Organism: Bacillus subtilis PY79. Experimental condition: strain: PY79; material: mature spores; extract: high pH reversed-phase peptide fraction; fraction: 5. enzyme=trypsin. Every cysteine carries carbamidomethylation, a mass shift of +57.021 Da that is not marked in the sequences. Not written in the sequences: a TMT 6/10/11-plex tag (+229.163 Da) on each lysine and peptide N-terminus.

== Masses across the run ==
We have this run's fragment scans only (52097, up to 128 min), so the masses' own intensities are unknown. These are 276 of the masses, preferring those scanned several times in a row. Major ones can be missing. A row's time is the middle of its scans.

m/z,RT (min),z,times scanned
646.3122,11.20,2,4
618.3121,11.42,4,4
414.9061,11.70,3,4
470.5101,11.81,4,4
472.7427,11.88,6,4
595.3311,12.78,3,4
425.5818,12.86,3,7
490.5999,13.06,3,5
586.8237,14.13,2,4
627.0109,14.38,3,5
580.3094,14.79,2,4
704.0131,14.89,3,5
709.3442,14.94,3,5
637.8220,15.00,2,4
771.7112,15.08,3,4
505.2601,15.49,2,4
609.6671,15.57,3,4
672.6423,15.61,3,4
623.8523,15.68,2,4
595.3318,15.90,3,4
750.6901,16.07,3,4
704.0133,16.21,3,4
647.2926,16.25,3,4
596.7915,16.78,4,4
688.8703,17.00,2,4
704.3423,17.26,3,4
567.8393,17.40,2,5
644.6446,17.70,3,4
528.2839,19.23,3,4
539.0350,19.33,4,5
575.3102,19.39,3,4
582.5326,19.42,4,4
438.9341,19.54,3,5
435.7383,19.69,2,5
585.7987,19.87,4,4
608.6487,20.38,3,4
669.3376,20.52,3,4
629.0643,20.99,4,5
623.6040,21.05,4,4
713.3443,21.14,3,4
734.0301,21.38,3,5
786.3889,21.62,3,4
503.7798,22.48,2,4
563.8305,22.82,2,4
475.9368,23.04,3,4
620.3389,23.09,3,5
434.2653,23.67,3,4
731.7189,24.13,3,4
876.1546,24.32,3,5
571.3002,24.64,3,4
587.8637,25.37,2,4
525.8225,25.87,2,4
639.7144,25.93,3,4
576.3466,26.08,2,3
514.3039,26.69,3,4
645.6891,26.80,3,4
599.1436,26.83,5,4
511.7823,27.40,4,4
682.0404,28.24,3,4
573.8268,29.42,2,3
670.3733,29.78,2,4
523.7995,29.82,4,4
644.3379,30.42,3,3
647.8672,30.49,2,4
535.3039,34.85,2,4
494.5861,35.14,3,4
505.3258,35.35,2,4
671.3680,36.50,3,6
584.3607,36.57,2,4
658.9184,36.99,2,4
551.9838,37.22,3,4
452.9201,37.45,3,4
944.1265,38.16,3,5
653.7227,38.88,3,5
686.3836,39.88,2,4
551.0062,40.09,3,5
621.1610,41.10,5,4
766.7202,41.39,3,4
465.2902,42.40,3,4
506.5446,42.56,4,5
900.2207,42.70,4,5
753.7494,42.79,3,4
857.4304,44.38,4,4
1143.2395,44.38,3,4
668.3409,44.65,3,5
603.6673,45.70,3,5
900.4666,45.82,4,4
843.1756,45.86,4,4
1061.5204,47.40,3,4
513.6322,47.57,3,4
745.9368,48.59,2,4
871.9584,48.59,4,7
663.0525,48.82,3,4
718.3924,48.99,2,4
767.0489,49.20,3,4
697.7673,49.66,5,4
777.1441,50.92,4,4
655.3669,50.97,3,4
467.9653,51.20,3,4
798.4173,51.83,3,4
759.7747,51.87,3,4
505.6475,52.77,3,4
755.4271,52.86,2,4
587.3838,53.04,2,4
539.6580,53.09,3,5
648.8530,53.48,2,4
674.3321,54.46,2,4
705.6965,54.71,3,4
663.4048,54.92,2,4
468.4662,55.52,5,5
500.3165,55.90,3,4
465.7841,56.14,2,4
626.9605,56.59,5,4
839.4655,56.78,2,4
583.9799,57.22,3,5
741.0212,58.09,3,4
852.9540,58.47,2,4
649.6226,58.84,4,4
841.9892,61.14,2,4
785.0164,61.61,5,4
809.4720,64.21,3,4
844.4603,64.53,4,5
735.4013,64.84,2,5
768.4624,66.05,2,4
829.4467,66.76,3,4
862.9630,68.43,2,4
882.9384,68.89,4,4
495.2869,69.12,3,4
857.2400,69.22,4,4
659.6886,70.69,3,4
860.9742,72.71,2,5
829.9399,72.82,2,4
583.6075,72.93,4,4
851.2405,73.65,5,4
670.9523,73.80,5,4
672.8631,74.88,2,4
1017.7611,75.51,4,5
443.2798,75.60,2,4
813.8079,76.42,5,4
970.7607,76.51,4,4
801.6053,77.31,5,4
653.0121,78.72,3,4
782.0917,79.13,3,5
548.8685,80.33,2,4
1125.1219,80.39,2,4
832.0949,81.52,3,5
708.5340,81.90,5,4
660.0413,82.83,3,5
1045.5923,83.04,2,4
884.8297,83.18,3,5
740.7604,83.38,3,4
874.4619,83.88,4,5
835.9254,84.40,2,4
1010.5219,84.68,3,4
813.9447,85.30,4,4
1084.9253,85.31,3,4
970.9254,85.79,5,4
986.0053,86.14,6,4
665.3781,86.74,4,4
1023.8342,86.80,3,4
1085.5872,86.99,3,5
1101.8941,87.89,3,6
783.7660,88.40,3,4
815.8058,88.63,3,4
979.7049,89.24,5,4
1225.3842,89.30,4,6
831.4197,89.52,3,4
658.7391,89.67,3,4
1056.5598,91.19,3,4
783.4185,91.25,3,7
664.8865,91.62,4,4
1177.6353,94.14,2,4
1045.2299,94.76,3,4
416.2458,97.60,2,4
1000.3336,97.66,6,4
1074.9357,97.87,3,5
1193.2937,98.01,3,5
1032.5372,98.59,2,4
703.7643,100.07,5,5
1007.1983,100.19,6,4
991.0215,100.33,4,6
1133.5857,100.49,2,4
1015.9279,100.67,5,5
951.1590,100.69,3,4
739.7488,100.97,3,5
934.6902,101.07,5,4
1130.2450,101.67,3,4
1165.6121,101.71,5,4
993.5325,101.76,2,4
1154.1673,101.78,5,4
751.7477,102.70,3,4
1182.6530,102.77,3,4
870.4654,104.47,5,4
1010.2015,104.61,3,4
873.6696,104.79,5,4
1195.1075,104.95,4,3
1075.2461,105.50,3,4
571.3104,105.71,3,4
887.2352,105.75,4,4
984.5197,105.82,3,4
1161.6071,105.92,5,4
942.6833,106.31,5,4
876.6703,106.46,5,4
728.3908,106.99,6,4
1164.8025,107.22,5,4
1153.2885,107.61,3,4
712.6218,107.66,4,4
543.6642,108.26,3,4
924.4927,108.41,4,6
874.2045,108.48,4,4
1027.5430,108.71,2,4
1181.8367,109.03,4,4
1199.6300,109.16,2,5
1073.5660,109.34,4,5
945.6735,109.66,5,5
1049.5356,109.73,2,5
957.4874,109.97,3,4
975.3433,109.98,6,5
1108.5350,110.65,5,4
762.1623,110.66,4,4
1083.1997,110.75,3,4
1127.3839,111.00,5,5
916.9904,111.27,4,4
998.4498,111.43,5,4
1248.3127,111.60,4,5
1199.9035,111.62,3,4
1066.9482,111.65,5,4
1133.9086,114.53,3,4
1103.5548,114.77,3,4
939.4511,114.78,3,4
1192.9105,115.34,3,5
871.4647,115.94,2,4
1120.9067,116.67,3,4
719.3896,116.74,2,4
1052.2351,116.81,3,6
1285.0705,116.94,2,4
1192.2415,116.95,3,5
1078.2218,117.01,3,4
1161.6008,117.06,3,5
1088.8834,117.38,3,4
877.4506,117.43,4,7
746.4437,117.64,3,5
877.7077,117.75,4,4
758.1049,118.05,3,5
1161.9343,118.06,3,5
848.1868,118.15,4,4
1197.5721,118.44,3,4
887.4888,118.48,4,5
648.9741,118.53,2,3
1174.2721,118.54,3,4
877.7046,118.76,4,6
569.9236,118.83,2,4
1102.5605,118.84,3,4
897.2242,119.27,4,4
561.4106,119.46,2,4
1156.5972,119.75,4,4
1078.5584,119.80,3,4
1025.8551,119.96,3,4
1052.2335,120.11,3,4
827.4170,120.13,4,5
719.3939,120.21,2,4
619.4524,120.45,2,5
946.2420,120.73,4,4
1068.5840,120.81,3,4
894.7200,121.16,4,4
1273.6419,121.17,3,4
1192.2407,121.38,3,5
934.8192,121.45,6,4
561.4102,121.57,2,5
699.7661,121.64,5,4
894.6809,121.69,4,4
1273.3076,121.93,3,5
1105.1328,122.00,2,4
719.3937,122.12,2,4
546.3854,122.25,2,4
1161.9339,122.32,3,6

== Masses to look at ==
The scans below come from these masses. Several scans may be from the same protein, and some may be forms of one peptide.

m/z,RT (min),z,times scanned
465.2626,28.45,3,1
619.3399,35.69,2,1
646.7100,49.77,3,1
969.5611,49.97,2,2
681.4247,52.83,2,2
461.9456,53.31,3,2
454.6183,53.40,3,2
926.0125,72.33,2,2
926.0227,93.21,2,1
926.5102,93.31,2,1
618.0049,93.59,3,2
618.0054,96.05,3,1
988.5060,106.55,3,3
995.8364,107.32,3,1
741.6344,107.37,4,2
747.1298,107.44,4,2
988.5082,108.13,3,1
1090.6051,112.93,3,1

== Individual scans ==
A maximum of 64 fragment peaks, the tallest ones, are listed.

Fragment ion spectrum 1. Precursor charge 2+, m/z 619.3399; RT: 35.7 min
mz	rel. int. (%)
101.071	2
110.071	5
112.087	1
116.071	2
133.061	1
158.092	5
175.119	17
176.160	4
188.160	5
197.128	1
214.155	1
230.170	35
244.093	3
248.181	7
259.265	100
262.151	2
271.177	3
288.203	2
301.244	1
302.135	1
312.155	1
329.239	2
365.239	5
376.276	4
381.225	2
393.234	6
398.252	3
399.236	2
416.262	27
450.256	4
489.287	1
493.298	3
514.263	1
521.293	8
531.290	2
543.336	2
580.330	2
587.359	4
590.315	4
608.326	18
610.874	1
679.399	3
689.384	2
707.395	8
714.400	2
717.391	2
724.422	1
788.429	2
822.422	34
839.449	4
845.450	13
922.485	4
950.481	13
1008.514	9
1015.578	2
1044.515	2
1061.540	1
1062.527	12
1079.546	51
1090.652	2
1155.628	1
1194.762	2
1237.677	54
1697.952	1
Likeliest peptide: YGASVDQIR
Certainty: 0.99
Not ruled out: none in contention
Protein: Putative sporulation-specific glycosylase YdhD (ydhD, O05495)
Peak assignments: [(175.119, "y1"), (288.203, "y2"), (416.262, "y3"), (531.290, "y4"), (717.391, "y6"), (788.429, "y7"), (845.450, "y8"), (393.234, "b1"), (450.256, "b2"), (521.293, "b3"), (608.326, "b4"), (707.395, "b5"), (822.422, "b6"), (950.481, "b7"), (158.092, "y1-NH3"), (271.177, "y2-NH3"), (398.252, "y3-H2O"), (399.236, "y3-NH3"), (514.263, "y4-NH3"), (590.315, "b4-H2O"), (689.384, "b5-H2O"), (365.239, "a1"), (493.298, "a3"), (580.330, "a4"), (679.399, "a5"), (922.485, "a7"), (1237.677, "prec"), (302.135, "internal-SVD"), (101.071, "imm. Q"), (112.087, "imm. R-NH3"), (230.170, "whole tag")]

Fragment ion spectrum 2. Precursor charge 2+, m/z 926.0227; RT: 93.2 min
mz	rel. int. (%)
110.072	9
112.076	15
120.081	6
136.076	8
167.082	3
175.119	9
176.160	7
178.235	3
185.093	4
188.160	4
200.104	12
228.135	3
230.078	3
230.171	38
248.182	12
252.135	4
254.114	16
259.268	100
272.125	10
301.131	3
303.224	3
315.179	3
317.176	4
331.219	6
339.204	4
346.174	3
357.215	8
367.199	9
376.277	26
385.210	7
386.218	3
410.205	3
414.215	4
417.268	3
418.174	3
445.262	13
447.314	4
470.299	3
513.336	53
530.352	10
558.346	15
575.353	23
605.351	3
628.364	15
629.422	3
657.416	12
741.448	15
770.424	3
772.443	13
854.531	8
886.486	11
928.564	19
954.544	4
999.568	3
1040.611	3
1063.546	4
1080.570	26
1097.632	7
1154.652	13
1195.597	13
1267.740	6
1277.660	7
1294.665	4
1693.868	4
Likeliest peptide: TNLVN(+0.98)NIYNLVSTR
Certainty: 0.35
Not ruled out: TNLVNN(+0.98)IYNLVSTR, 0.35
Protein: a variant or close relative of Putative sporulation-specific glycosylase YdhD (ydhD, O05495), if the peptide is right
Peak assignments under the best match: [(175.119, "y1"), (575.353, "y5"), (331.219, "b1"), (445.262, "b2"), (558.346, "b3"), (657.416, "b4"), (772.443, "b5"), (886.486, "b6"), (999.568, "b7"), (346.174, "y3-NH3"), (303.224, "a1"), (417.268, "a2"), (530.352, "a3"), (629.422, "a4"), (136.076, "imm. Y"), (230.171, "whole tag")]

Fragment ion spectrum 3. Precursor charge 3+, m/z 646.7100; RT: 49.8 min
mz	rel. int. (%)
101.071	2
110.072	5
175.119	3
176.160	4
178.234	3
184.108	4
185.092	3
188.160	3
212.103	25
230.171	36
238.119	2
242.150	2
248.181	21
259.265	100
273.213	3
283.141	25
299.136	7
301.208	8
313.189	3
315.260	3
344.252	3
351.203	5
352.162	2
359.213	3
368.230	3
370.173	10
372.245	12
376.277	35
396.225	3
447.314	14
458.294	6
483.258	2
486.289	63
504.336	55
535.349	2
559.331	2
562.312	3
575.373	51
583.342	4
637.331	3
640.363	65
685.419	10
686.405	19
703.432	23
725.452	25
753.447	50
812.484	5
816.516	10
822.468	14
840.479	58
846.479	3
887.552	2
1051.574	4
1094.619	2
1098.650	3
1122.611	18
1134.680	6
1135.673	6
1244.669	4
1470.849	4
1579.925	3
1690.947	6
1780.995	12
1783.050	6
Likeliest peptide: AANPGISPNALQAGAK
Certainty: 0.99
Not ruled out: none in contention
Protein: Putative sporulation-specific glycosylase YdhD (ydhD, O05495)
Peak assignments: [(376.277, "y1"), (447.314, "y2"), (504.336, "y3"), (575.373, "y4"), (703.432, "y5"), (816.516, "y6"), (887.552, "y7"), (1098.650, "y9"), (301.208, "b1"), (372.245, "b2"), (486.289, "b3"), (583.342, "b4"), (640.363, "b5"), (753.447, "b6"), (840.479, "b7"), (1051.574, "b9"), (1122.611, "b10"), (686.405, "y5-NH3"), (822.468, "b7-H2O"), (273.213, "a1"), (344.252, "a2"), (458.294, "a3"), (725.452, "a6"), (812.484, "a7"), (1094.619, "a10"), (184.108, "internal-NP-CO"), (185.092, "internal-SP"), (212.103, "internal-NP"), (242.150, "internal-LQ"), (283.141, "internal-ANP"), (299.136, "internal-SPN"), (313.189, "internal-ALQ"), (370.173, "internal-SPNA"), (396.225, "internal-PNAL"), (101.071, "imm. Q"), (230.171, "whole tag")]

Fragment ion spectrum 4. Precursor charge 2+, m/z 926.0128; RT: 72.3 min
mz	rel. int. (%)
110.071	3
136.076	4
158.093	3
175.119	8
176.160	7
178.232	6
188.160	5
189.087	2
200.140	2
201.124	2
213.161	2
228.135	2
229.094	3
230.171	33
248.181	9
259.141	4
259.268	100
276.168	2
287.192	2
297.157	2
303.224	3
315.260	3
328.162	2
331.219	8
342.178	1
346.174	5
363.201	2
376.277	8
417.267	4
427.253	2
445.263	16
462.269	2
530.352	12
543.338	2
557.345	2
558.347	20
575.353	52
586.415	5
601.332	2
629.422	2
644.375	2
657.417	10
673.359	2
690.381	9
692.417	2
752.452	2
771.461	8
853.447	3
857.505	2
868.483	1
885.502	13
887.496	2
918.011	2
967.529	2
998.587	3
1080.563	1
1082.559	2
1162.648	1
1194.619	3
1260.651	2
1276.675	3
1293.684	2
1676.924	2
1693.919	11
Likeliest peptide: TNLVNNIYDLVSTR
Certainty: 0.99
Not ruled out: none in contention
Protein: Putative sporulation-specific glycosylase YdhD (ydhD, O05495)
Peak assignments: [(175.119, "y1"), (276.168, "y2"), (363.201, "y3"), (462.269, "y4"), (575.353, "y5"), (690.381, "y6"), (853.447, "y7"), (1080.563, "y9"), (1194.619, "y10"), (1293.684, "y11"), (331.219, "b1"), (445.263, "b2"), (558.347, "b3"), (657.417, "b4"), (771.461, "b5"), (885.502, "b6"), (998.587, "b7"), (1276.675, "b9"), (1676.924, "b13"), (158.093, "y1-NH3"), (259.141, "y2-NH3"), (346.174, "y3-NH3"), (557.345, "y5-H2O"), (673.359, "y6-NH3"), (427.253, "b2-H2O"), (868.483, "b6-NH3"), (303.224, "a1"), (417.267, "a2"), (530.352, "a3"), (629.422, "a4"), (857.505, "a6"), (189.087, "internal-ST"), (200.140, "internal-NL-CO"), (213.161, "internal-LV"), (228.135, "internal-NL"), (229.094, "internal-NN"), (328.162, "internal-VNN"), (342.178, "internal-NNI"), (136.076, "imm. Y"), (230.171, "whole tag")]

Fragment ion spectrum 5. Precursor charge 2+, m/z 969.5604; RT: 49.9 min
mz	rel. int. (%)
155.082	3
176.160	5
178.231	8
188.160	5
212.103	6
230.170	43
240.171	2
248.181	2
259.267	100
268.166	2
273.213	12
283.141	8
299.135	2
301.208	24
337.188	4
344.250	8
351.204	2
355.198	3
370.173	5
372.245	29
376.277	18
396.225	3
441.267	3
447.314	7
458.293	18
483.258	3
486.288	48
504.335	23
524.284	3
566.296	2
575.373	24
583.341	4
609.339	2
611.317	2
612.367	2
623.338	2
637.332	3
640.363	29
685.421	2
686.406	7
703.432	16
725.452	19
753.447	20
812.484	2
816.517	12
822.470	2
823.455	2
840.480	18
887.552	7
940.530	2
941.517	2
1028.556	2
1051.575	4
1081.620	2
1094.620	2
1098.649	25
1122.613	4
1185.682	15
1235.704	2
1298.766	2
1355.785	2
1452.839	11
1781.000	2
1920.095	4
The same neutral mass as scan 3, at another charge and at about the same time. Recurring here: that scan's y1, y2, y3, y4, y5, y6, y7 and y9.
Likeliest peptide: AANPGISPNALQAGAK
Certainty: 0.99
Not ruled out: none in contention
Protein: Putative sporulation-specific glycosylase YdhD (ydhD, O05495)
Peak assignments: [(376.277, "y1"), (447.314, "y2"), (504.335, "y3"), (575.373, "y4"), (703.432, "y5"), (816.517, "y6"), (887.552, "y7"), (1098.649, "y9"), (1185.682, "y10"), (1298.766, "y11"), (1355.785, "y12"), (1452.839, "y13"), (301.208, "b1"), (372.245, "b2"), (486.288, "b3"), (583.341, "b4"), (640.363, "b5"), (753.447, "b6"), (840.480, "b7"), (1051.575, "b9"), (1122.613, "b10"), (1235.704, "b11"), (686.406, "y5-NH3"), (1081.620, "y9-NH3"), (623.338, "b5-NH3"), (822.470, "b7-H2O"), (823.455, "b7-NH3"), (273.213, "a1"), (344.250, "a2"), (458.293, "a3"), (612.367, "a5"), (725.452, "a6"), (812.484, "a7"), (1094.620, "a10"), (155.082, "internal-PG"), (212.103, "internal-NP"), (268.166, "internal-PGI"), (283.141, "internal-ANP"), (299.135, "internal-SPN"), (355.198, "internal-PGIS"), (370.173, "internal-SPNA"), (396.225, "internal-PNAL"), (524.284, "internal-PNALQ"), (566.296, "internal-PGISPN"), (230.170, "whole tag")]

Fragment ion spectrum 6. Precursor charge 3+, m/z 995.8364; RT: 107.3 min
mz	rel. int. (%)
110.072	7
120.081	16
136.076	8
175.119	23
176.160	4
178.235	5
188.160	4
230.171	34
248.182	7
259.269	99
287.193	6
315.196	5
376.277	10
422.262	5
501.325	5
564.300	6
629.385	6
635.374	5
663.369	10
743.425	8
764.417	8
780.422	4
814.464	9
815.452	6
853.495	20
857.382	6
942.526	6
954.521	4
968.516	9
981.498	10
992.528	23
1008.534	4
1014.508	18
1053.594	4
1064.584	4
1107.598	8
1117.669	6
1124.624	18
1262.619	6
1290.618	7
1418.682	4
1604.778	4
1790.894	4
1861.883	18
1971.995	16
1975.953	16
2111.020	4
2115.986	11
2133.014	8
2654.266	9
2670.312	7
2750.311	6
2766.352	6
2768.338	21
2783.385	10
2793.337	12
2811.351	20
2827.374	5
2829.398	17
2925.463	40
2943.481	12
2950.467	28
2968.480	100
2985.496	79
Likeliest peptide: GYGGVTIDFEQVSAADRDLFTGFLR with a sodium ion in place of a proton (+21.982 Da); the site is not settled
Certainty: 0.90
Not ruled out: none in contention
Protein: Putative sporulation-specific glycosylase YdhD (ydhD, O05495)
Peak assignments: [(175.119, "y1"), (853.495, "y7"), (968.516, "y8"), (1124.624, "y9"), (1971.995, "y17"), (287.193, "b1"), (564.300, "b4"), (663.369, "b5"), (764.417, "b6"), (1014.508, "b8"), (1290.618, "b10"), (1418.682, "b11"), (1604.778, "b13"), (1861.883, "b16"), (2133.014, "b18"), (1107.598, "y9-NH3"), (2115.986, "b18-NH3"), (422.262, "a2"), (635.374, "a5"), (1262.619, "a10"), (2985.496, "prec"), (120.081, "imm. F"), (136.076, "imm. Y"), (230.171, "whole tag")]

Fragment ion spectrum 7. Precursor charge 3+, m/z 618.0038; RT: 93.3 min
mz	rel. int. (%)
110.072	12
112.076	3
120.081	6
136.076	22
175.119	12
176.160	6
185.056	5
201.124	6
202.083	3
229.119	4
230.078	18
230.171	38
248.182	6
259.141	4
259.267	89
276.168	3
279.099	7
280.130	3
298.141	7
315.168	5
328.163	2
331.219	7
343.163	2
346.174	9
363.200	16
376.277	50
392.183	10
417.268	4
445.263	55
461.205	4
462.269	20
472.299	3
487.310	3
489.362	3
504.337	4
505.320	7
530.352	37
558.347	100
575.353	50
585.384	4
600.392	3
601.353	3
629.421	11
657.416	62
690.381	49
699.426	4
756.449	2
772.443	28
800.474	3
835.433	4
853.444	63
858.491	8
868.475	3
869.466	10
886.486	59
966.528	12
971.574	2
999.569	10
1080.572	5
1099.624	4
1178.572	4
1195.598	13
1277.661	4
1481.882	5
Relative to scan 4, this peptide measures about 0.98 Da heavier. Shared peaks include scan 4's y1, y2, y3, y4, y5, y6, y7 and y9. Moved by the same mass: that scan's b5 to 772.443, b6 to 886.486, b7 to 999.569, b9 to 1277.661, y10 to 1195.598.
Likeliest peptide: TNLVN(+0.98)NIYDLVSTR
Certainty: 0.99
Not ruled out: none in contention
Protein: Putative sporulation-specific glycosylase YdhD (ydhD, O05495)
Peak assignments: [(175.119, "y1"), (276.168, "y2"), (363.200, "y3"), (462.269, "y4"), (575.353, "y5"), (690.381, "y6"), (853.444, "y7"), (966.528, "y8"), (1080.572, "y9"), (1195.598, "y10"), (331.219, "b1"), (445.263, "b2"), (558.347, "b3"), (657.416, "b4"), (772.443, "b5"), (886.486, "b6"), (999.569, "b7"), (1277.661, "b9"), (259.141, "y2-NH3"), (346.174, "y3-NH3"), (835.433, "y7-H2O"), (1178.572, "y10-NH3"), (868.475, "b6-H2O"), (869.466, "b6-NH3"), (417.268, "a2"), (530.352, "a3"), (629.421, "a4"), (858.491, "a6"), (971.574, "a7"), (201.124, "internal-DL-CO"), (202.083, "internal-N(+0.98)N-CO"), (229.119, "internal-DL"), (230.078, "internal-N(+0.98)N"), (279.099, "internal-YD"), (343.163, "internal-N(+0.98)NI"), (392.183, "internal-IYD"), (136.076, "imm. Y"), (230.171, "whole tag")]

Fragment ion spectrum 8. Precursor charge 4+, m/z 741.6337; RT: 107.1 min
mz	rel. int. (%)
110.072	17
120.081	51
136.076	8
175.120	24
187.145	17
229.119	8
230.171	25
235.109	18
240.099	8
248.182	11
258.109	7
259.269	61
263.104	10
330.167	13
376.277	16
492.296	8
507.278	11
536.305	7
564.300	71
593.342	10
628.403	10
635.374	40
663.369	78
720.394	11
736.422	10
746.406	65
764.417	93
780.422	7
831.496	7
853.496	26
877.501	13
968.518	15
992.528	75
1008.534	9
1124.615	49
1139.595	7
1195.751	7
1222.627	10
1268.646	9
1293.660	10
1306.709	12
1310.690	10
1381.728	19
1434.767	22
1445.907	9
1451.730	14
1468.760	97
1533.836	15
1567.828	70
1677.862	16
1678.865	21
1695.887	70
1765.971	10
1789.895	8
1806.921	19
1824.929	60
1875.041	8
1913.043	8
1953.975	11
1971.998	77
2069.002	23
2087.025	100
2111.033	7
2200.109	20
Against scan 6, this peptide measures about 21.98 Da lighter. Recurring here: scan 6's b4, b5, b6, y1, y7, y8, y9 and y17. Shifted by that mass: that scan's b8 to 992.528, b10 to 1268.646, b18 to 2111.033.
Likeliest peptide: GYGGVTIDFEQVSAADRDLFTGFLR
Certainty: 0.99
Not ruled out: none in contention
Protein: Putative sporulation-specific glycosylase YdhD (ydhD, O05495)
Peak assignments: [(175.120, "y1"), (492.296, "y4"), (593.342, "y5"), (853.496, "y7"), (968.518, "y8"), (1124.615, "y9"), (1310.690, "y11"), (1381.728, "y12"), (1468.760, "y13"), (1567.828, "y14"), (1695.887, "y15"), (1824.929, "y16"), (1971.998, "y17"), (2087.025, "y18"), (2200.109, "y19"), (507.278, "b3"), (564.300, "b4"), (663.369, "b5"), (764.417, "b6"), (877.501, "b7"), (992.528, "b8"), (1139.595, "b9"), (1268.646, "b10"), (2111.033, "b18"), (1222.627, "y10-NH3"), (1293.660, "y11-NH3"), (1451.730, "y13-NH3"), (1677.862, "y15-H2O"), (1678.865, "y15-NH3"), (1806.921, "y16-H2O"), (1953.975, "y17-H2O"), (2069.002, "y18-H2O"), (746.406, "b6-H2O"), (536.305, "a4"), (635.374, "a5"), (736.422, "a6"), (229.119, "internal-ID"), (235.109, "internal-DF-CO"), (240.099, "internal-EQ-H2O"), (258.109, "internal-EQ"), (263.104, "internal-DF"), (330.167, "internal-TID"), (120.081, "imm. F"), (136.076, "imm. Y"), (230.171, "whole tag")]

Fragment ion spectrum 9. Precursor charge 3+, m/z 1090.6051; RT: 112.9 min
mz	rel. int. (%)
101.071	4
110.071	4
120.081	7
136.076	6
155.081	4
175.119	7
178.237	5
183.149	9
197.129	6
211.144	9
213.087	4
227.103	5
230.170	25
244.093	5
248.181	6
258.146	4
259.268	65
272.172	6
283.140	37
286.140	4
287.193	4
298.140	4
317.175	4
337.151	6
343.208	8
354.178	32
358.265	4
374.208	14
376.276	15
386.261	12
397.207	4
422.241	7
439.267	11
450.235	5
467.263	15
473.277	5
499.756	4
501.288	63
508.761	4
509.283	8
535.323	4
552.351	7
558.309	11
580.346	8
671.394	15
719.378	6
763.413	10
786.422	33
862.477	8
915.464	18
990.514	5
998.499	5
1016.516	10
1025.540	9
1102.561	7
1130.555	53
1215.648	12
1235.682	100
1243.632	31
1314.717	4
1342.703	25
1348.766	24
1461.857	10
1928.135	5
Likeliest peptide: GVN(+0.98)GLDETNIVPGQALLIPLYVYTVQPR
Certainty: 0.99
Not ruled out: none in contention
Protein: Putative sporulation-specific glycosylase YdhD (ydhD, O05495)
Peak assignments: [(175.119, "y1"), (272.172, "y2"), (763.413, "y6"), (862.477, "y7"), (1025.540, "y8"), (1235.682, "y10"), (1348.766, "y11"), (1461.857, "y12"), (287.193, "b1"), (386.261, "b2"), (501.288, "b3"), (558.309, "b4"), (671.394, "b5"), (786.422, "b6"), (915.464, "b7"), (1016.516, "b8"), (1130.555, "b9"), (1243.632, "b10"), (1342.703, "b11"), (998.499, "b8-H2O"), (358.265, "a2"), (1102.561, "a9"), (1215.648, "a10"), (1314.717, "a11"), (155.081, "internal-PG"), (183.149, "internal-IP-CO"), (197.129, "internal-VP"), (211.144, "internal-IP"), (283.140, "internal-PGQ"), (286.140, "internal-N(+0.98)GL"), (354.178, "internal-PGQA"), (374.208, "internal-PLY"), (467.263, "internal-PGQAL"), (473.277, "internal-PLYV"), (580.346, "internal-PGQALL"), (101.071, "imm. Q"), (136.076, "imm. Y"), (230.170, "whole tag")]

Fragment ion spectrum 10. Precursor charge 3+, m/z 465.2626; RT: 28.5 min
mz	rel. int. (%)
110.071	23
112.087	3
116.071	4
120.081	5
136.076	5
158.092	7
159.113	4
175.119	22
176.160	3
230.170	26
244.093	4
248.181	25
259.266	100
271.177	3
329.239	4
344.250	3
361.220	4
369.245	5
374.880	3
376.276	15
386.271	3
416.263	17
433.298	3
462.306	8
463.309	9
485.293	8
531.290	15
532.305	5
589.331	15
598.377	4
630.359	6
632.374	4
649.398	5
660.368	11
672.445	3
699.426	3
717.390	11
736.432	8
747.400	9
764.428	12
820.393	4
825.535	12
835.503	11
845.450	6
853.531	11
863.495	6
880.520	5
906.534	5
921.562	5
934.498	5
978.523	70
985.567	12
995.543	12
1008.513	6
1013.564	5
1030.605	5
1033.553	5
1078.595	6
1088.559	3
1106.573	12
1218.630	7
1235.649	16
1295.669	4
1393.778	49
Compared with scan 1, this peptide measures about 156.10 Da heavier. Recurring here: scan 1's y1, y3, y4, y6 and y8. Shifted by that mass: that scan's b4 to 764.428 (b5 here), b5 to 863.495 (b6 here), b6 to 978.523 (b7 here), b7 to 1106.573 (b8 here).
Likeliest peptide: RYGASVDQIR
Certainty: 0.99
Not ruled out: none in contention
Protein: Putative sporulation-specific glycosylase YdhD (ydhD, O05495)
Peak assignments: [(175.119, "y1"), (416.263, "y3"), (531.290, "y4"), (630.359, "y5"), (717.390, "y6"), (845.450, "y8"), (1008.513, "y9"), (386.271, "b1"), (764.428, "b5"), (863.495, "b6"), (978.523, "b7"), (1106.573, "b8"), (158.092, "y1-NH3"), (271.177, "y2-NH3"), (532.305, "b2-NH3"), (589.331, "b3-NH3"), (660.368, "b4-NH3"), (747.400, "b5-NH3"), (736.432, "a5"), (835.503, "a6"), (1393.778, "prec"), (112.087, "imm. R-NH3"), (136.076, "imm. Y"), (230.170, "whole tag")]

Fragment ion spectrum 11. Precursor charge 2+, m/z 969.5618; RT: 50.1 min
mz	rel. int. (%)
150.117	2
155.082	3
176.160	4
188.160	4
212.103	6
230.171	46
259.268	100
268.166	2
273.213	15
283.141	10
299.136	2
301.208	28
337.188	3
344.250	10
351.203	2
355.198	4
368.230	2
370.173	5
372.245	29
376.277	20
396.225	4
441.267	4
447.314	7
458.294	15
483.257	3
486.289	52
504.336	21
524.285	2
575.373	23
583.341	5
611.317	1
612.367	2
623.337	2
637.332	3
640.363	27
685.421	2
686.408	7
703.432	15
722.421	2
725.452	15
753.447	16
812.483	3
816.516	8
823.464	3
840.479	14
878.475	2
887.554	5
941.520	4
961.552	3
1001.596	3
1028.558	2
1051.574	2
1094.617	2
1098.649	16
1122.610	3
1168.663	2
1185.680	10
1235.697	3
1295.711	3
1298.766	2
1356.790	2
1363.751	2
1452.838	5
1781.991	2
The same neutral mass as scan 3, in a different charge state and at about the same time. Recurring here: that scan's y1, y2, y3, y4, y5, y6, y7 and y9.
Likeliest peptide: AANPGISPNALQAGAK
Certainty: 0.99
Not ruled out: none in contention
Protein: Putative sporulation-specific glycosylase YdhD (ydhD, O05495)
Peak assignments: [(376.277, "y1"), (447.314, "y2"), (504.336, "y3"), (575.373, "y4"), (703.432, "y5"), (816.516, "y6"), (887.554, "y7"), (1001.596, "y8"), (1098.649, "y9"), (1185.680, "y10"), (1298.766, "y11"), (1452.838, "y13"), (301.208, "b1"), (372.245, "b2"), (486.289, "b3"), (583.341, "b4"), (640.363, "b5"), (753.447, "b6"), (840.479, "b7"), (1051.574, "b9"), (1122.610, "b10"), (1235.697, "b11"), (1363.751, "b12"), (686.408, "y5-NH3"), (1168.663, "y10-NH3"), (623.337, "b5-NH3"), (273.213, "a1"), (344.250, "a2"), (458.294, "a3"), (612.367, "a5"), (725.452, "a6"), (812.483, "a7"), (1094.617, "a10"), (155.082, "internal-PG"), (212.103, "internal-NP"), (268.166, "internal-PGI"), (283.141, "internal-ANP"), (299.136, "internal-SPN"), (355.198, "internal-PGIS"), (370.173, "internal-SPNA"), (396.225, "internal-PNAL"), (524.285, "internal-PNALQ"), (230.171, "whole tag")]

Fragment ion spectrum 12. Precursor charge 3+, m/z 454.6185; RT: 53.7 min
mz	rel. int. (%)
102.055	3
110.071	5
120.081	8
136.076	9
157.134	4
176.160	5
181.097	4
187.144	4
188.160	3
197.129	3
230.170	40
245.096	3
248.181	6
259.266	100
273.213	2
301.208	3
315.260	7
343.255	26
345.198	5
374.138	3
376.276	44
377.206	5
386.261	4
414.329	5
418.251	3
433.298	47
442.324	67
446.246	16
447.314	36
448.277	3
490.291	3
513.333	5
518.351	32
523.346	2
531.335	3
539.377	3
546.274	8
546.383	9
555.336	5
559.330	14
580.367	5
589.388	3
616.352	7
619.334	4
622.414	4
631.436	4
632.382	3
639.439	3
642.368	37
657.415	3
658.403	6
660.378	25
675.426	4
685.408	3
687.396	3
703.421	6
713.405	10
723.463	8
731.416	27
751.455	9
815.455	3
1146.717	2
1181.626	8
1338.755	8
Likeliest peptide: DTLTAIAAK
Certainty: 0.99
Not ruled out: none in contention
Protein: Putative sporulation-specific glycosylase YdhD (ydhD, O05495)
Peak assignments: [(376.276, "y1"), (447.314, "y2"), (518.351, "y3"), (631.436, "y4"), (345.198, "b1"), (446.246, "b2"), (559.330, "b3"), (660.378, "b4"), (731.416, "b5"), (642.368, "b4-H2O"), (713.405, "b5-H2O"), (418.251, "a2"), (531.335, "a3"), (632.382, "a4"), (703.421, "a5"), (230.170, "whole tag")]

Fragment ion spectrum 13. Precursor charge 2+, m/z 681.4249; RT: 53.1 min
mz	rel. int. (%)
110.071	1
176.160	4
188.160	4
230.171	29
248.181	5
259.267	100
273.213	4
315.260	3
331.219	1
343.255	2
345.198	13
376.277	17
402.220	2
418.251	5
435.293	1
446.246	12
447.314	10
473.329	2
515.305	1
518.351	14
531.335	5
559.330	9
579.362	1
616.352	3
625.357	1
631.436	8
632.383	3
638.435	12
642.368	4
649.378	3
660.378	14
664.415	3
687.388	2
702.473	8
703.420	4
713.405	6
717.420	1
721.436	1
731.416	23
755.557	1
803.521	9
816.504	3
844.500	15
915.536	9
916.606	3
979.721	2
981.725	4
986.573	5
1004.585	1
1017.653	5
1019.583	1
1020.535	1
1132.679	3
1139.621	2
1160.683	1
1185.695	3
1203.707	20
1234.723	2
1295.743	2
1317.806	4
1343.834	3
The same neutral mass as scan 12, at another charge. Shared peaks include scan 12's b2, b3, b4, b5, y1, y2, y3 and y4.
Likeliest peptide: DTLTAIAAK
Certainty: 0.99
Not ruled out: none in contention
Protein: Putative sporulation-specific glycosylase YdhD (ydhD, O05495)
Peak assignments: [(376.277, "y1"), (447.314, "y2"), (518.351, "y3"), (631.436, "y4"), (702.473, "y5"), (803.521, "y6"), (916.606, "y7"), (1017.653, "y8"), (345.198, "b1"), (446.246, "b2"), (559.330, "b3"), (660.378, "b4"), (731.416, "b5"), (844.500, "b6"), (915.536, "b7"), (986.573, "b8"), (642.368, "b4-H2O"), (713.405, "b5-H2O"), (418.251, "a2"), (531.335, "a3"), (632.383, "a4"), (703.420, "a5"), (816.504, "a6"), (230.171, "whole tag")]

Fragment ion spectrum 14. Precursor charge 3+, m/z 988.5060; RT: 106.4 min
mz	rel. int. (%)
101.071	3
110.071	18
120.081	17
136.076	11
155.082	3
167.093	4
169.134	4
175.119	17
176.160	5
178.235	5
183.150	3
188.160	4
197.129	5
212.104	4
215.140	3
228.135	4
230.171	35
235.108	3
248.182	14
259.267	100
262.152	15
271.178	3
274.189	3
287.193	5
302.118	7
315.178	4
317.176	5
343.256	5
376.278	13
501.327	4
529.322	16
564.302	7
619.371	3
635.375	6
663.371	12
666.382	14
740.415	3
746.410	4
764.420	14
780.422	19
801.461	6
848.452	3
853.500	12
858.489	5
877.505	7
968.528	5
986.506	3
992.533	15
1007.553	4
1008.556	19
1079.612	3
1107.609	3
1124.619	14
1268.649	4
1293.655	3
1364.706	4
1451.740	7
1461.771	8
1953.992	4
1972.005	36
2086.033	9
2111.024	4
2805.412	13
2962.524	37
The same neutral mass as scan 8, in a different charge state. The peaks in common include scan 8's b7, b8, b10, b18, y1, y7, y8 and y17.
Likeliest peptide: GYGGVTIDFEQVSAADRDLFTGFLR
Certainty: 0.99
Not ruled out: none in contention
Protein: Putative sporulation-specific glycosylase YdhD (ydhD, O05495)
Peak assignments: [(175.119, "y1"), (740.415, "y6"), (853.500, "y7"), (968.528, "y8"), (848.452, "y15^2"), (1972.005, "y17"), (986.506, "y17^2"), (287.193, "b1"), (564.302, "b4"), (663.371, "b5"), (764.420, "b6"), (877.505, "b7"), (992.533, "b8"), (1268.649, "b10"), (2111.024, "b18"), (271.178, "y2-NH3"), (1107.609, "y9-NH3"), (1364.706, "y12-NH3"), (1451.740, "y13-NH3"), (1953.992, "y17-H2O"), (746.410, "b6-H2O"), (635.375, "a5"), (101.071, "imm. Q"), (120.081, "imm. F"), (136.076, "imm. Y"), (230.171, "whole tag")]

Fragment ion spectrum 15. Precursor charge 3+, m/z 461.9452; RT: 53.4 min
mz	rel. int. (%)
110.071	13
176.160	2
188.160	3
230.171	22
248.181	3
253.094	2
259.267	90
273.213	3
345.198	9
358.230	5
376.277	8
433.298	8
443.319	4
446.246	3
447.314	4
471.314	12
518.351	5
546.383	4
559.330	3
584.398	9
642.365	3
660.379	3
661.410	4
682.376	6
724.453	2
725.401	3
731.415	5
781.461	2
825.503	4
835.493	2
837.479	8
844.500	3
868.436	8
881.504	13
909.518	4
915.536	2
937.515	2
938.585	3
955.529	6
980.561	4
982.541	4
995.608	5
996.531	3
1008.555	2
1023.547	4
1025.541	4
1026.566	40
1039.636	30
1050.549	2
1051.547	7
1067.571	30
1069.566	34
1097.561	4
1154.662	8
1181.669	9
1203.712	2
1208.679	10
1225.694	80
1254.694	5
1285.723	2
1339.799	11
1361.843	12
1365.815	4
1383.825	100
Likeliest peptide: unknown

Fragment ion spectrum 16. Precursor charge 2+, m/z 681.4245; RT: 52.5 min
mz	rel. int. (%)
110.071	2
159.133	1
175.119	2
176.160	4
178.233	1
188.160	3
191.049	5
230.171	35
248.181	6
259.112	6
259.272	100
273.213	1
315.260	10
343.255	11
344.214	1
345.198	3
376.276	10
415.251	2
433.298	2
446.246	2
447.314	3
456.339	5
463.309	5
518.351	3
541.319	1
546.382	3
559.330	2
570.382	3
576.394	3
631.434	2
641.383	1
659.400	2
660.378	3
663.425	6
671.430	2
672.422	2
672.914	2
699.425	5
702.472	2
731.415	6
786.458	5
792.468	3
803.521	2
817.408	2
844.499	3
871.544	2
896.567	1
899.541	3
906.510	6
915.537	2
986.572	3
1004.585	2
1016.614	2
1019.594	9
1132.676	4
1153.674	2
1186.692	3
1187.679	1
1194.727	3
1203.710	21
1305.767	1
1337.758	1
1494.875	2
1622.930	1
Same neutral mass as scan 12, in a different charge state. Recurring here: scan 12's b2, b3, b4, b5, y1, y2, y3 and y4.
Likeliest peptide: DTLTAIAAK
Certainty: 0.90
Not ruled out: none in contention
Protein: Putative sporulation-specific glycosylase YdhD (ydhD, O05495)
Peak assignments: [(376.276, "y1"), (447.314, "y2"), (518.351, "y3"), (631.434, "y4"), (702.472, "y5"), (803.521, "y6"), (345.198, "b1"), (446.246, "b2"), (559.330, "b3"), (660.378, "b4"), (731.415, "b5"), (844.499, "b6"), (915.537, "b7"), (986.572, "b8"), (541.319, "b3-H2O"), (672.422, "prec-H2O^2"), (672.914, "prec-NH3^2"), (230.171, "whole tag")]
Likely co-fragmented peptide: IINESLSK, 2+, precursor 681.42. Ions: b2 456.339, y2 463.309, b3 570.382, y3 576.394, y4 663.425, b4 699.425, b5 786.458, y5 792.468, b6 899.541, y6 906.510, y7 1019.594

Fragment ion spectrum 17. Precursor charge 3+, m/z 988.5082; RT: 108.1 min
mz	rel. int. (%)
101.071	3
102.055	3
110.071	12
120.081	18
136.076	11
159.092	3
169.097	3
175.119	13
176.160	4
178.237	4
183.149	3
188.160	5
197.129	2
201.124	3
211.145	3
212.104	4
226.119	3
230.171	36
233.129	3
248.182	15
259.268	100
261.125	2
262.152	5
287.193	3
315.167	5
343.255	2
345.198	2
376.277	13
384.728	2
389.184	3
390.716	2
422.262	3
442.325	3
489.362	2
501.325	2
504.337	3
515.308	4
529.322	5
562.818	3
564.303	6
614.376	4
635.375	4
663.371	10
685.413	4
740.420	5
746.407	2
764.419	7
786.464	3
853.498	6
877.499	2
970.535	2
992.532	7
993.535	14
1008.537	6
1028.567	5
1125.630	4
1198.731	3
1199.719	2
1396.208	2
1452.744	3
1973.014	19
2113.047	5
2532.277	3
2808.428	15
The same neutral mass as scan 8, at another charge. Recurring here: that scan's b4, b5, b6, b7, b8, y1 and y7.
Likeliest peptide: GYGGVTIDFEQVSAADRDLFTGFLR
Certainty: 0.90
Not ruled out: none in contention
Protein: Putative sporulation-specific glycosylase YdhD (ydhD, O05495)
Peak assignments: [(175.119, "y1"), (740.420, "y6"), (853.498, "y7"), (562.818, "y9^2"), (287.193, "b1"), (564.303, "b4"), (663.371, "b5"), (764.419, "b6"), (877.499, "b7"), (992.532, "b8"), (746.407, "b6-H2O"), (422.262, "a2"), (635.375, "a5"), (315.167, "internal-QVS"), (101.071, "imm. Q"), (102.055, "imm. E"), (120.081, "imm. F"), (136.076, "imm. Y"), (230.171, "whole tag")]

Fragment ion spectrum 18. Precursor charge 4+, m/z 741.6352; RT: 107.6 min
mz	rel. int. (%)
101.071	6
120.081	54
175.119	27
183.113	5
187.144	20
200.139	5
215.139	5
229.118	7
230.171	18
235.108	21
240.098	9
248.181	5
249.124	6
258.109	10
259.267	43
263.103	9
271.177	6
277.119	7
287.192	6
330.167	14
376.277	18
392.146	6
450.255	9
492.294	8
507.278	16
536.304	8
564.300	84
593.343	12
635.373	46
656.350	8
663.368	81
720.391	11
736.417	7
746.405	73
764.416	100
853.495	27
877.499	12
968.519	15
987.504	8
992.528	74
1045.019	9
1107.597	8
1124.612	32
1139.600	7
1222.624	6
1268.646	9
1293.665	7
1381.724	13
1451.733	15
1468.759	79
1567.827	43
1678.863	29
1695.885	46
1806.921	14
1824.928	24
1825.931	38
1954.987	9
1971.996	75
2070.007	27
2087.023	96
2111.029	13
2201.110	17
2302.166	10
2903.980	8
Same precursor as scan 8. The peaks in common include that scan's y8, y12, y13, y14, y15, y16, y17 and y18.
Likeliest peptide: GYGGVTIDFEQVSAADRDLFTGFLR
Certainty: 0.99
Not ruled out: none in contention
Protein: Putative sporulation-specific glycosylase YdhD (ydhD, O05495)
Peak assignments: [(175.119, "y1"), (492.294, "y4"), (593.343, "y5"), (853.495, "y7"), (968.519, "y8"), (1381.724, "y12"), (1468.759, "y13"), (1567.827, "y14"), (1695.885, "y15"), (1824.928, "y16"), (1971.996, "y17"), (2087.023, "y18"), (287.192, "b1"), (450.255, "b2"), (507.278, "b3"), (564.300, "b4"), (663.368, "b5"), (764.416, "b6"), (877.499, "b7"), (992.528, "b8"), (1139.600, "b9"), (1268.646, "b10"), (2111.029, "b18"), (271.177, "y2-NH3"), (1107.597, "y9-NH3"), (1222.624, "y10-NH3"), (1293.665, "y11-NH3"), (1451.733, "y13-NH3"), (1678.863, "y15-NH3"), (1806.921, "y16-H2O"), (1954.987, "y17-NH3"), (2070.007, "y18-NH3"), (746.405, "b6-H2O"), (536.304, "a4"), (635.373, "a5"), (736.417, "a6"), (187.144, "internal-TI-CO"), (215.139, "internal-TI"), (229.118, "internal-ID"), (235.108, "internal-DF-CO"), (240.098, "internal-EQ-H2O"), (249.124, "internal-FT"), (258.109, "internal-EQ"), (263.103, "internal-DF"), (277.119, "internal-FE"), (330.167, "internal-TID"), (392.146, "internal-DFE"), (101.071, "imm. Q"), (120.081, "imm. F"), (230.171, "whole tag"), (1825.931, "y16 iso1")]

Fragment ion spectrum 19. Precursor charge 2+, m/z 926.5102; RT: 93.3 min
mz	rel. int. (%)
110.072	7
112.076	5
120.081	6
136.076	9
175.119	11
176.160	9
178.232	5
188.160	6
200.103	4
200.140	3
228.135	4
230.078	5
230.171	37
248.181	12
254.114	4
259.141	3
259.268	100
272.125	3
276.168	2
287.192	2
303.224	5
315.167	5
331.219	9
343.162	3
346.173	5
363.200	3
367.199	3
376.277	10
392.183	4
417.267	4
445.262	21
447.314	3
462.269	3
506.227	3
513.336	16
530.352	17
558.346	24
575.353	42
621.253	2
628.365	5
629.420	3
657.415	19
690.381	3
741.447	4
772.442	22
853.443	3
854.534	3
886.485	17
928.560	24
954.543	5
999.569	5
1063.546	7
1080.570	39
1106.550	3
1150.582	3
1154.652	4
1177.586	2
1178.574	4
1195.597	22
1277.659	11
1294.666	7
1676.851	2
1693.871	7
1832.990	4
Likeliest peptide: TNLVN(+0.98)NIYN(+0.98)LVSTR
Certainty: 0.99
Not ruled out: none in contention
Protein: a variant or close relative of Putative sporulation-specific glycosylase YdhD (ydhD, O05495)
Peak assignments: [(175.119, "y1"), (276.168, "y2"), (363.200, "y3"), (462.269, "y4"), (575.353, "y5"), (690.381, "y6"), (853.443, "y7"), (1080.570, "y9"), (1195.597, "y10"), (1294.666, "y11"), (331.219, "b1"), (445.262, "b2"), (558.346, "b3"), (657.415, "b4"), (772.442, "b5"), (886.485, "b6"), (999.569, "b7"), (1277.659, "b9"), (259.141, "y2-NH3"), (346.173, "y3-NH3"), (1063.546, "y9-NH3"), (1177.586, "y10-H2O"), (1178.574, "y10-NH3"), (303.224, "a1"), (417.267, "a2"), (530.352, "a3"), (629.420, "a4"), (200.140, "internal-NL-CO"), (228.135, "internal-NL"), (230.078, "internal-N(+0.98)N"), (343.162, "internal-N(+0.98)NI"), (392.183, "internal-IYN(+0.98)"), (506.227, "internal-N(+0.98)NIY"), (136.076, "imm. Y"), (230.171, "whole tag")]

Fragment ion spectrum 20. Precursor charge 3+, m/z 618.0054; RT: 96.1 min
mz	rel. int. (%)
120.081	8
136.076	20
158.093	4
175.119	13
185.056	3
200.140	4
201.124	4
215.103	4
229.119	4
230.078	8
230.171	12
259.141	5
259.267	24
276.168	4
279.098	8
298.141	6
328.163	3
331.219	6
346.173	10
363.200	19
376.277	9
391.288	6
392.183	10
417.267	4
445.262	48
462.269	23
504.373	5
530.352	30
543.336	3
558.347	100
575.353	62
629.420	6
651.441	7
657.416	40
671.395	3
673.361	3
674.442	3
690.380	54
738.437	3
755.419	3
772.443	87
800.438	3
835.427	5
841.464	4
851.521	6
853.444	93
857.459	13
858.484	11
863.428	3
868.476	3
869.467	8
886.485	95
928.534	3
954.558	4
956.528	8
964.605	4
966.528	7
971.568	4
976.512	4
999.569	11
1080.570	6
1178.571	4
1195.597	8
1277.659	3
Same neutral mass as scan 19, in a different charge state, but 3 min later. Shared peaks include scan 19's y2, y3, y4, y5, y6, y7, y9 and y10.
Likeliest peptide: TNLVN(+0.98)NIYN(+0.98)LVSTR
Certainty: 0.99
Not ruled out: none in contention
Protein: a variant or close relative of Putative sporulation-specific glycosylase YdhD (ydhD, O05495)
Peak assignments: [(175.119, "y1"), (276.168, "y2"), (363.200, "y3"), (462.269, "y4"), (575.353, "y5"), (690.380, "y6"), (853.444, "y7"), (966.528, "y8"), (1080.570, "y9"), (1195.597, "y10"), (331.219, "b1"), (445.262, "b2"), (558.347, "b3"), (657.416, "b4"), (772.443, "b5"), (886.485, "b6"), (999.569, "b7"), (1277.659, "b9"), (158.093, "y1-NH3"), (259.141, "y2-NH3"), (346.173, "y3-NH3"), (835.427, "y7-H2O"), (1178.571, "y10-NH3"), (755.419, "b5-NH3"), (868.476, "b6-H2O"), (869.467, "b6-NH3"), (417.267, "a2"), (530.352, "a3"), (629.420, "a4"), (201.124, "internal-N(+0.98)L-CO"), (215.103, "internal-VN(+0.98)"), (229.119, "internal-N(+0.98)L"), (230.078, "internal-N(+0.98)N"), (279.098, "internal-YN(+0.98)"), (392.183, "internal-IYN(+0.98)"), (136.076, "imm. Y"), (230.171, "whole tag")]

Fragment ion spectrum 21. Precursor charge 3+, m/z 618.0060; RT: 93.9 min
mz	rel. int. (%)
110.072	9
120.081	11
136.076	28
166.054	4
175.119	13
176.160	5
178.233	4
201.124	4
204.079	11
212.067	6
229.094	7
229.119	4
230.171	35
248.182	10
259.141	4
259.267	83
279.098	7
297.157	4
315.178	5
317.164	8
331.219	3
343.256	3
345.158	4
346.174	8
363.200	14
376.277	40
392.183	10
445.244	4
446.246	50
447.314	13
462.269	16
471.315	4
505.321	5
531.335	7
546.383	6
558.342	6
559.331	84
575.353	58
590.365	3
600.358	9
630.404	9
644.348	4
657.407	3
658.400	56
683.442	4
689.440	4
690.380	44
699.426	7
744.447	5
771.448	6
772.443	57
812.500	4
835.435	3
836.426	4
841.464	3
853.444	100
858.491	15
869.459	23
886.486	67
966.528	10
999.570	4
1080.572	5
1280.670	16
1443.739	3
Same precursor as scan 20, but 2 min earlier. A modification may sit on another residue here, which would move the fragments between the two sites. Recurring here: that scan's y1, y3, y4, y5, y6, y7, y8 and y9.
Likeliest peptide: TN(+0.98)LVNNIYN(+0.98)LVSTR
Certainty: 0.99
Not ruled out: none in contention
Protein: a variant or close relative of Putative sporulation-specific glycosylase YdhD (ydhD, O05495)
Peak assignments: [(175.119, "y1"), (363.200, "y3"), (462.269, "y4"), (575.353, "y5"), (690.380, "y6"), (853.444, "y7"), (966.528, "y8"), (1080.572, "y9"), (331.219, "b1"), (446.246, "b2"), (559.331, "b3"), (658.400, "b4"), (772.443, "b5"), (886.486, "b6"), (999.570, "b7"), (259.141, "y2-NH3"), (346.174, "y3-NH3"), (445.244, "y4-NH3"), (835.435, "y7-H2O"), (869.459, "b6-NH3"), (531.335, "a3"), (630.404, "a4"), (744.447, "a5"), (858.491, "a6"), (201.124, "internal-N(+0.98)L-CO"), (229.094, "internal-NN"), (229.119, "internal-N(+0.98)L"), (279.098, "internal-YN(+0.98)"), (392.183, "internal-IYN(+0.98)"), (136.076, "imm. Y"), (230.171, "whole tag")]

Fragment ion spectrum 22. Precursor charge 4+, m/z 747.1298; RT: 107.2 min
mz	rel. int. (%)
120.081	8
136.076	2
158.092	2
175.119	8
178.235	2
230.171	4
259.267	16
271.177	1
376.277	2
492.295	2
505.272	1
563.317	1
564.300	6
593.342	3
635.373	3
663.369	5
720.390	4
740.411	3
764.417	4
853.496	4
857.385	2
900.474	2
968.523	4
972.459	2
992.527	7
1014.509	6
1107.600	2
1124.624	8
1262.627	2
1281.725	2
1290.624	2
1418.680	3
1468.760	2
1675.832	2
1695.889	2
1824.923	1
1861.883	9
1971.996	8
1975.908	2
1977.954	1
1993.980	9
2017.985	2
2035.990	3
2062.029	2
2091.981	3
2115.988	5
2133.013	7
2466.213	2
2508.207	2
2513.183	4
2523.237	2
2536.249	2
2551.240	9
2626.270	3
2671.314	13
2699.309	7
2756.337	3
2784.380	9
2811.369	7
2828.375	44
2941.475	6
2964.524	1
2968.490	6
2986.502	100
The same neutral mass as scan 6, in a different charge state and at about the same time. The peaks in common include that scan's b11, b16, b18, y1, y7, y8, y9 and y17.
Likeliest peptide: GYGGVTIDFEQVSAADRDLFTGFLR + a sodium ion in place of a proton (+21.982 Da) (site open)
Certainty: 0.90
Not ruled out: none in contention
Protein: Putative sporulation-specific glycosylase YdhD (ydhD, O05495)
Peak assignments: [(175.119, "y1"), (492.295, "y4"), (593.342, "y5"), (740.411, "y6"), (853.496, "y7"), (968.523, "y8"), (1124.624, "y9"), (1468.760, "y13"), (1695.889, "y15"), (1824.923, "y16"), (1971.996, "y17"), (2536.249, "y23"), (2699.309, "y24"), (564.300, "b4"), (663.369, "b5"), (764.417, "b6"), (1014.509, "b8"), (1290.624, "b10"), (1418.680, "b11"), (1675.832, "b14"), (1861.883, "b16"), (2017.985, "b17"), (2133.013, "b18"), (2551.240, "b22"), (2811.369, "b24"), (158.092, "y1-NH3"), (271.177, "y2-NH3"), (1107.600, "y9-NH3"), (2091.981, "y18-NH3"), (2115.988, "b18-NH3"), (635.373, "a5"), (1262.627, "a10"), (2523.237, "a22"), (120.081, "imm. F"), (136.076, "imm. Y"), (230.171, "whole tag")]

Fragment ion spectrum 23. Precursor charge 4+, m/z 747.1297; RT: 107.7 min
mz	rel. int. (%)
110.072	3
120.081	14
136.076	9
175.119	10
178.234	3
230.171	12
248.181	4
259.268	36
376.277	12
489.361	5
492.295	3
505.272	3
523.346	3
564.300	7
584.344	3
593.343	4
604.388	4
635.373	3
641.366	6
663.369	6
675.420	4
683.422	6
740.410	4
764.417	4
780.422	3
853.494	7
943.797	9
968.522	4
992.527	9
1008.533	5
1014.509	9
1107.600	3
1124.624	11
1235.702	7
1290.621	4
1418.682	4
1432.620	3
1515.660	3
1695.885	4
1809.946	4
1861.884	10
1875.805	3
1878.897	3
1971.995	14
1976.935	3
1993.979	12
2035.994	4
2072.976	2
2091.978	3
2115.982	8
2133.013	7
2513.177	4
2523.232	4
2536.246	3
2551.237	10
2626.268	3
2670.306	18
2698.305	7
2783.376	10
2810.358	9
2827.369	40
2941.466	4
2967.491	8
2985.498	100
Same precursor as scan 22 and at about the same time. Shared peaks include scan 22's y5, y6, y7, y8, y9, y15, y17 and y23.
Likeliest peptide: GYGGVTIDFEQVSAADRDLFTGFLR with a sodium ion in place of a proton (+21.982 Da) (unlocalised)
Certainty: 0.90
Not ruled out: none in contention
Protein: Putative sporulation-specific glycosylase YdhD (ydhD, O05495)
Peak assignments: [(175.119, "y1"), (492.295, "y4"), (593.343, "y5"), (740.410, "y6"), (853.494, "y7"), (968.522, "y8"), (1124.624, "y9"), (1695.885, "y15"), (1971.995, "y17"), (2536.246, "y23"), (564.300, "b4"), (663.369, "b5"), (764.417, "b6"), (1014.509, "b8"), (1290.621, "b10"), (1418.682, "b11"), (1861.884, "b16"), (2133.013, "b18"), (2551.237, "b22"), (2698.305, "b23"), (1107.600, "y9-NH3"), (2091.978, "y18-NH3"), (2115.982, "b18-NH3"), (635.373, "a5"), (2523.232, "a22"), (2670.306, "a23"), (2985.498, "prec"), (120.081, "imm. F"), (136.076, "imm. Y"), (230.171, "whole tag")]

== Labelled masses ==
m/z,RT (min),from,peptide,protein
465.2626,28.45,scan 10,RYGASVDQIR,ydhD
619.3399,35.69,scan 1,YGASVDQIR,ydhD
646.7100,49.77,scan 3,AANPGISPNALQAGAK,ydhD
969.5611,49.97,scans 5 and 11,AANPGISPNALQAGAK,ydhD
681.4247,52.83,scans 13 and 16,DTLTAIAAK,ydhD
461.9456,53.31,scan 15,unknown,-
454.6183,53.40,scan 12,DTLTAIAAK,ydhD
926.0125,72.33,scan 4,TNLVNNIYDLVSTR,ydhD
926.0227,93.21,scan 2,TNLVN(+0.98)NIYNLVSTR (only a guess),"a variant or close relative of ydhD, if the peptide is right"
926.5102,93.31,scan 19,TNLVN(+0.98)NIYN(+0.98)LVSTR,a variant or close relative of ydhD
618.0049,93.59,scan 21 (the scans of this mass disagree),TN(+0.98)LVNNIYN(+0.98)LVSTR,a variant or close relative of ydhD
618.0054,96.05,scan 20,TNLVN(+0.98)NIYN(+0.98)LVSTR,a variant or close relative of ydhD
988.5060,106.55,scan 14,GYGGVTIDFEQVSAADRDLFTGFLR,ydhD
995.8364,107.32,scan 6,"GYGGVTIDFEQVSAADRDLFTGFLR plus a sodium ion in place of a proton (+21.982 Da), site not determined",ydhD
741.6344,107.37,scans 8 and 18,GYGGVTIDFEQVSAADRDLFTGFLR,ydhD
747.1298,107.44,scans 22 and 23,GYGGVTIDFEQVSAADRDLFTGFLR with a sodium ion in place of a proton (+21.982 Da); the site is not settled,ydhD
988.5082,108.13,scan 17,GYGGVTIDFEQVSAADRDLFTGFLR,ydhD
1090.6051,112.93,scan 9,GVN(+0.98)GLDETNIVPGQALLIPLYVYTVQPR,ydhD

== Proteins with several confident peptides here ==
- Scans 1, 3, 4, 5, 6, 7, 8, 9, 10, 11, 12, 13, 14, 16, 17, 18, 19, 20, 21, 22 and 23: 8 peptides of Putative sporulation-specific glycosylase YdhD (ydhD, O05495) or of its close relatives. Scan 2 may belong here too.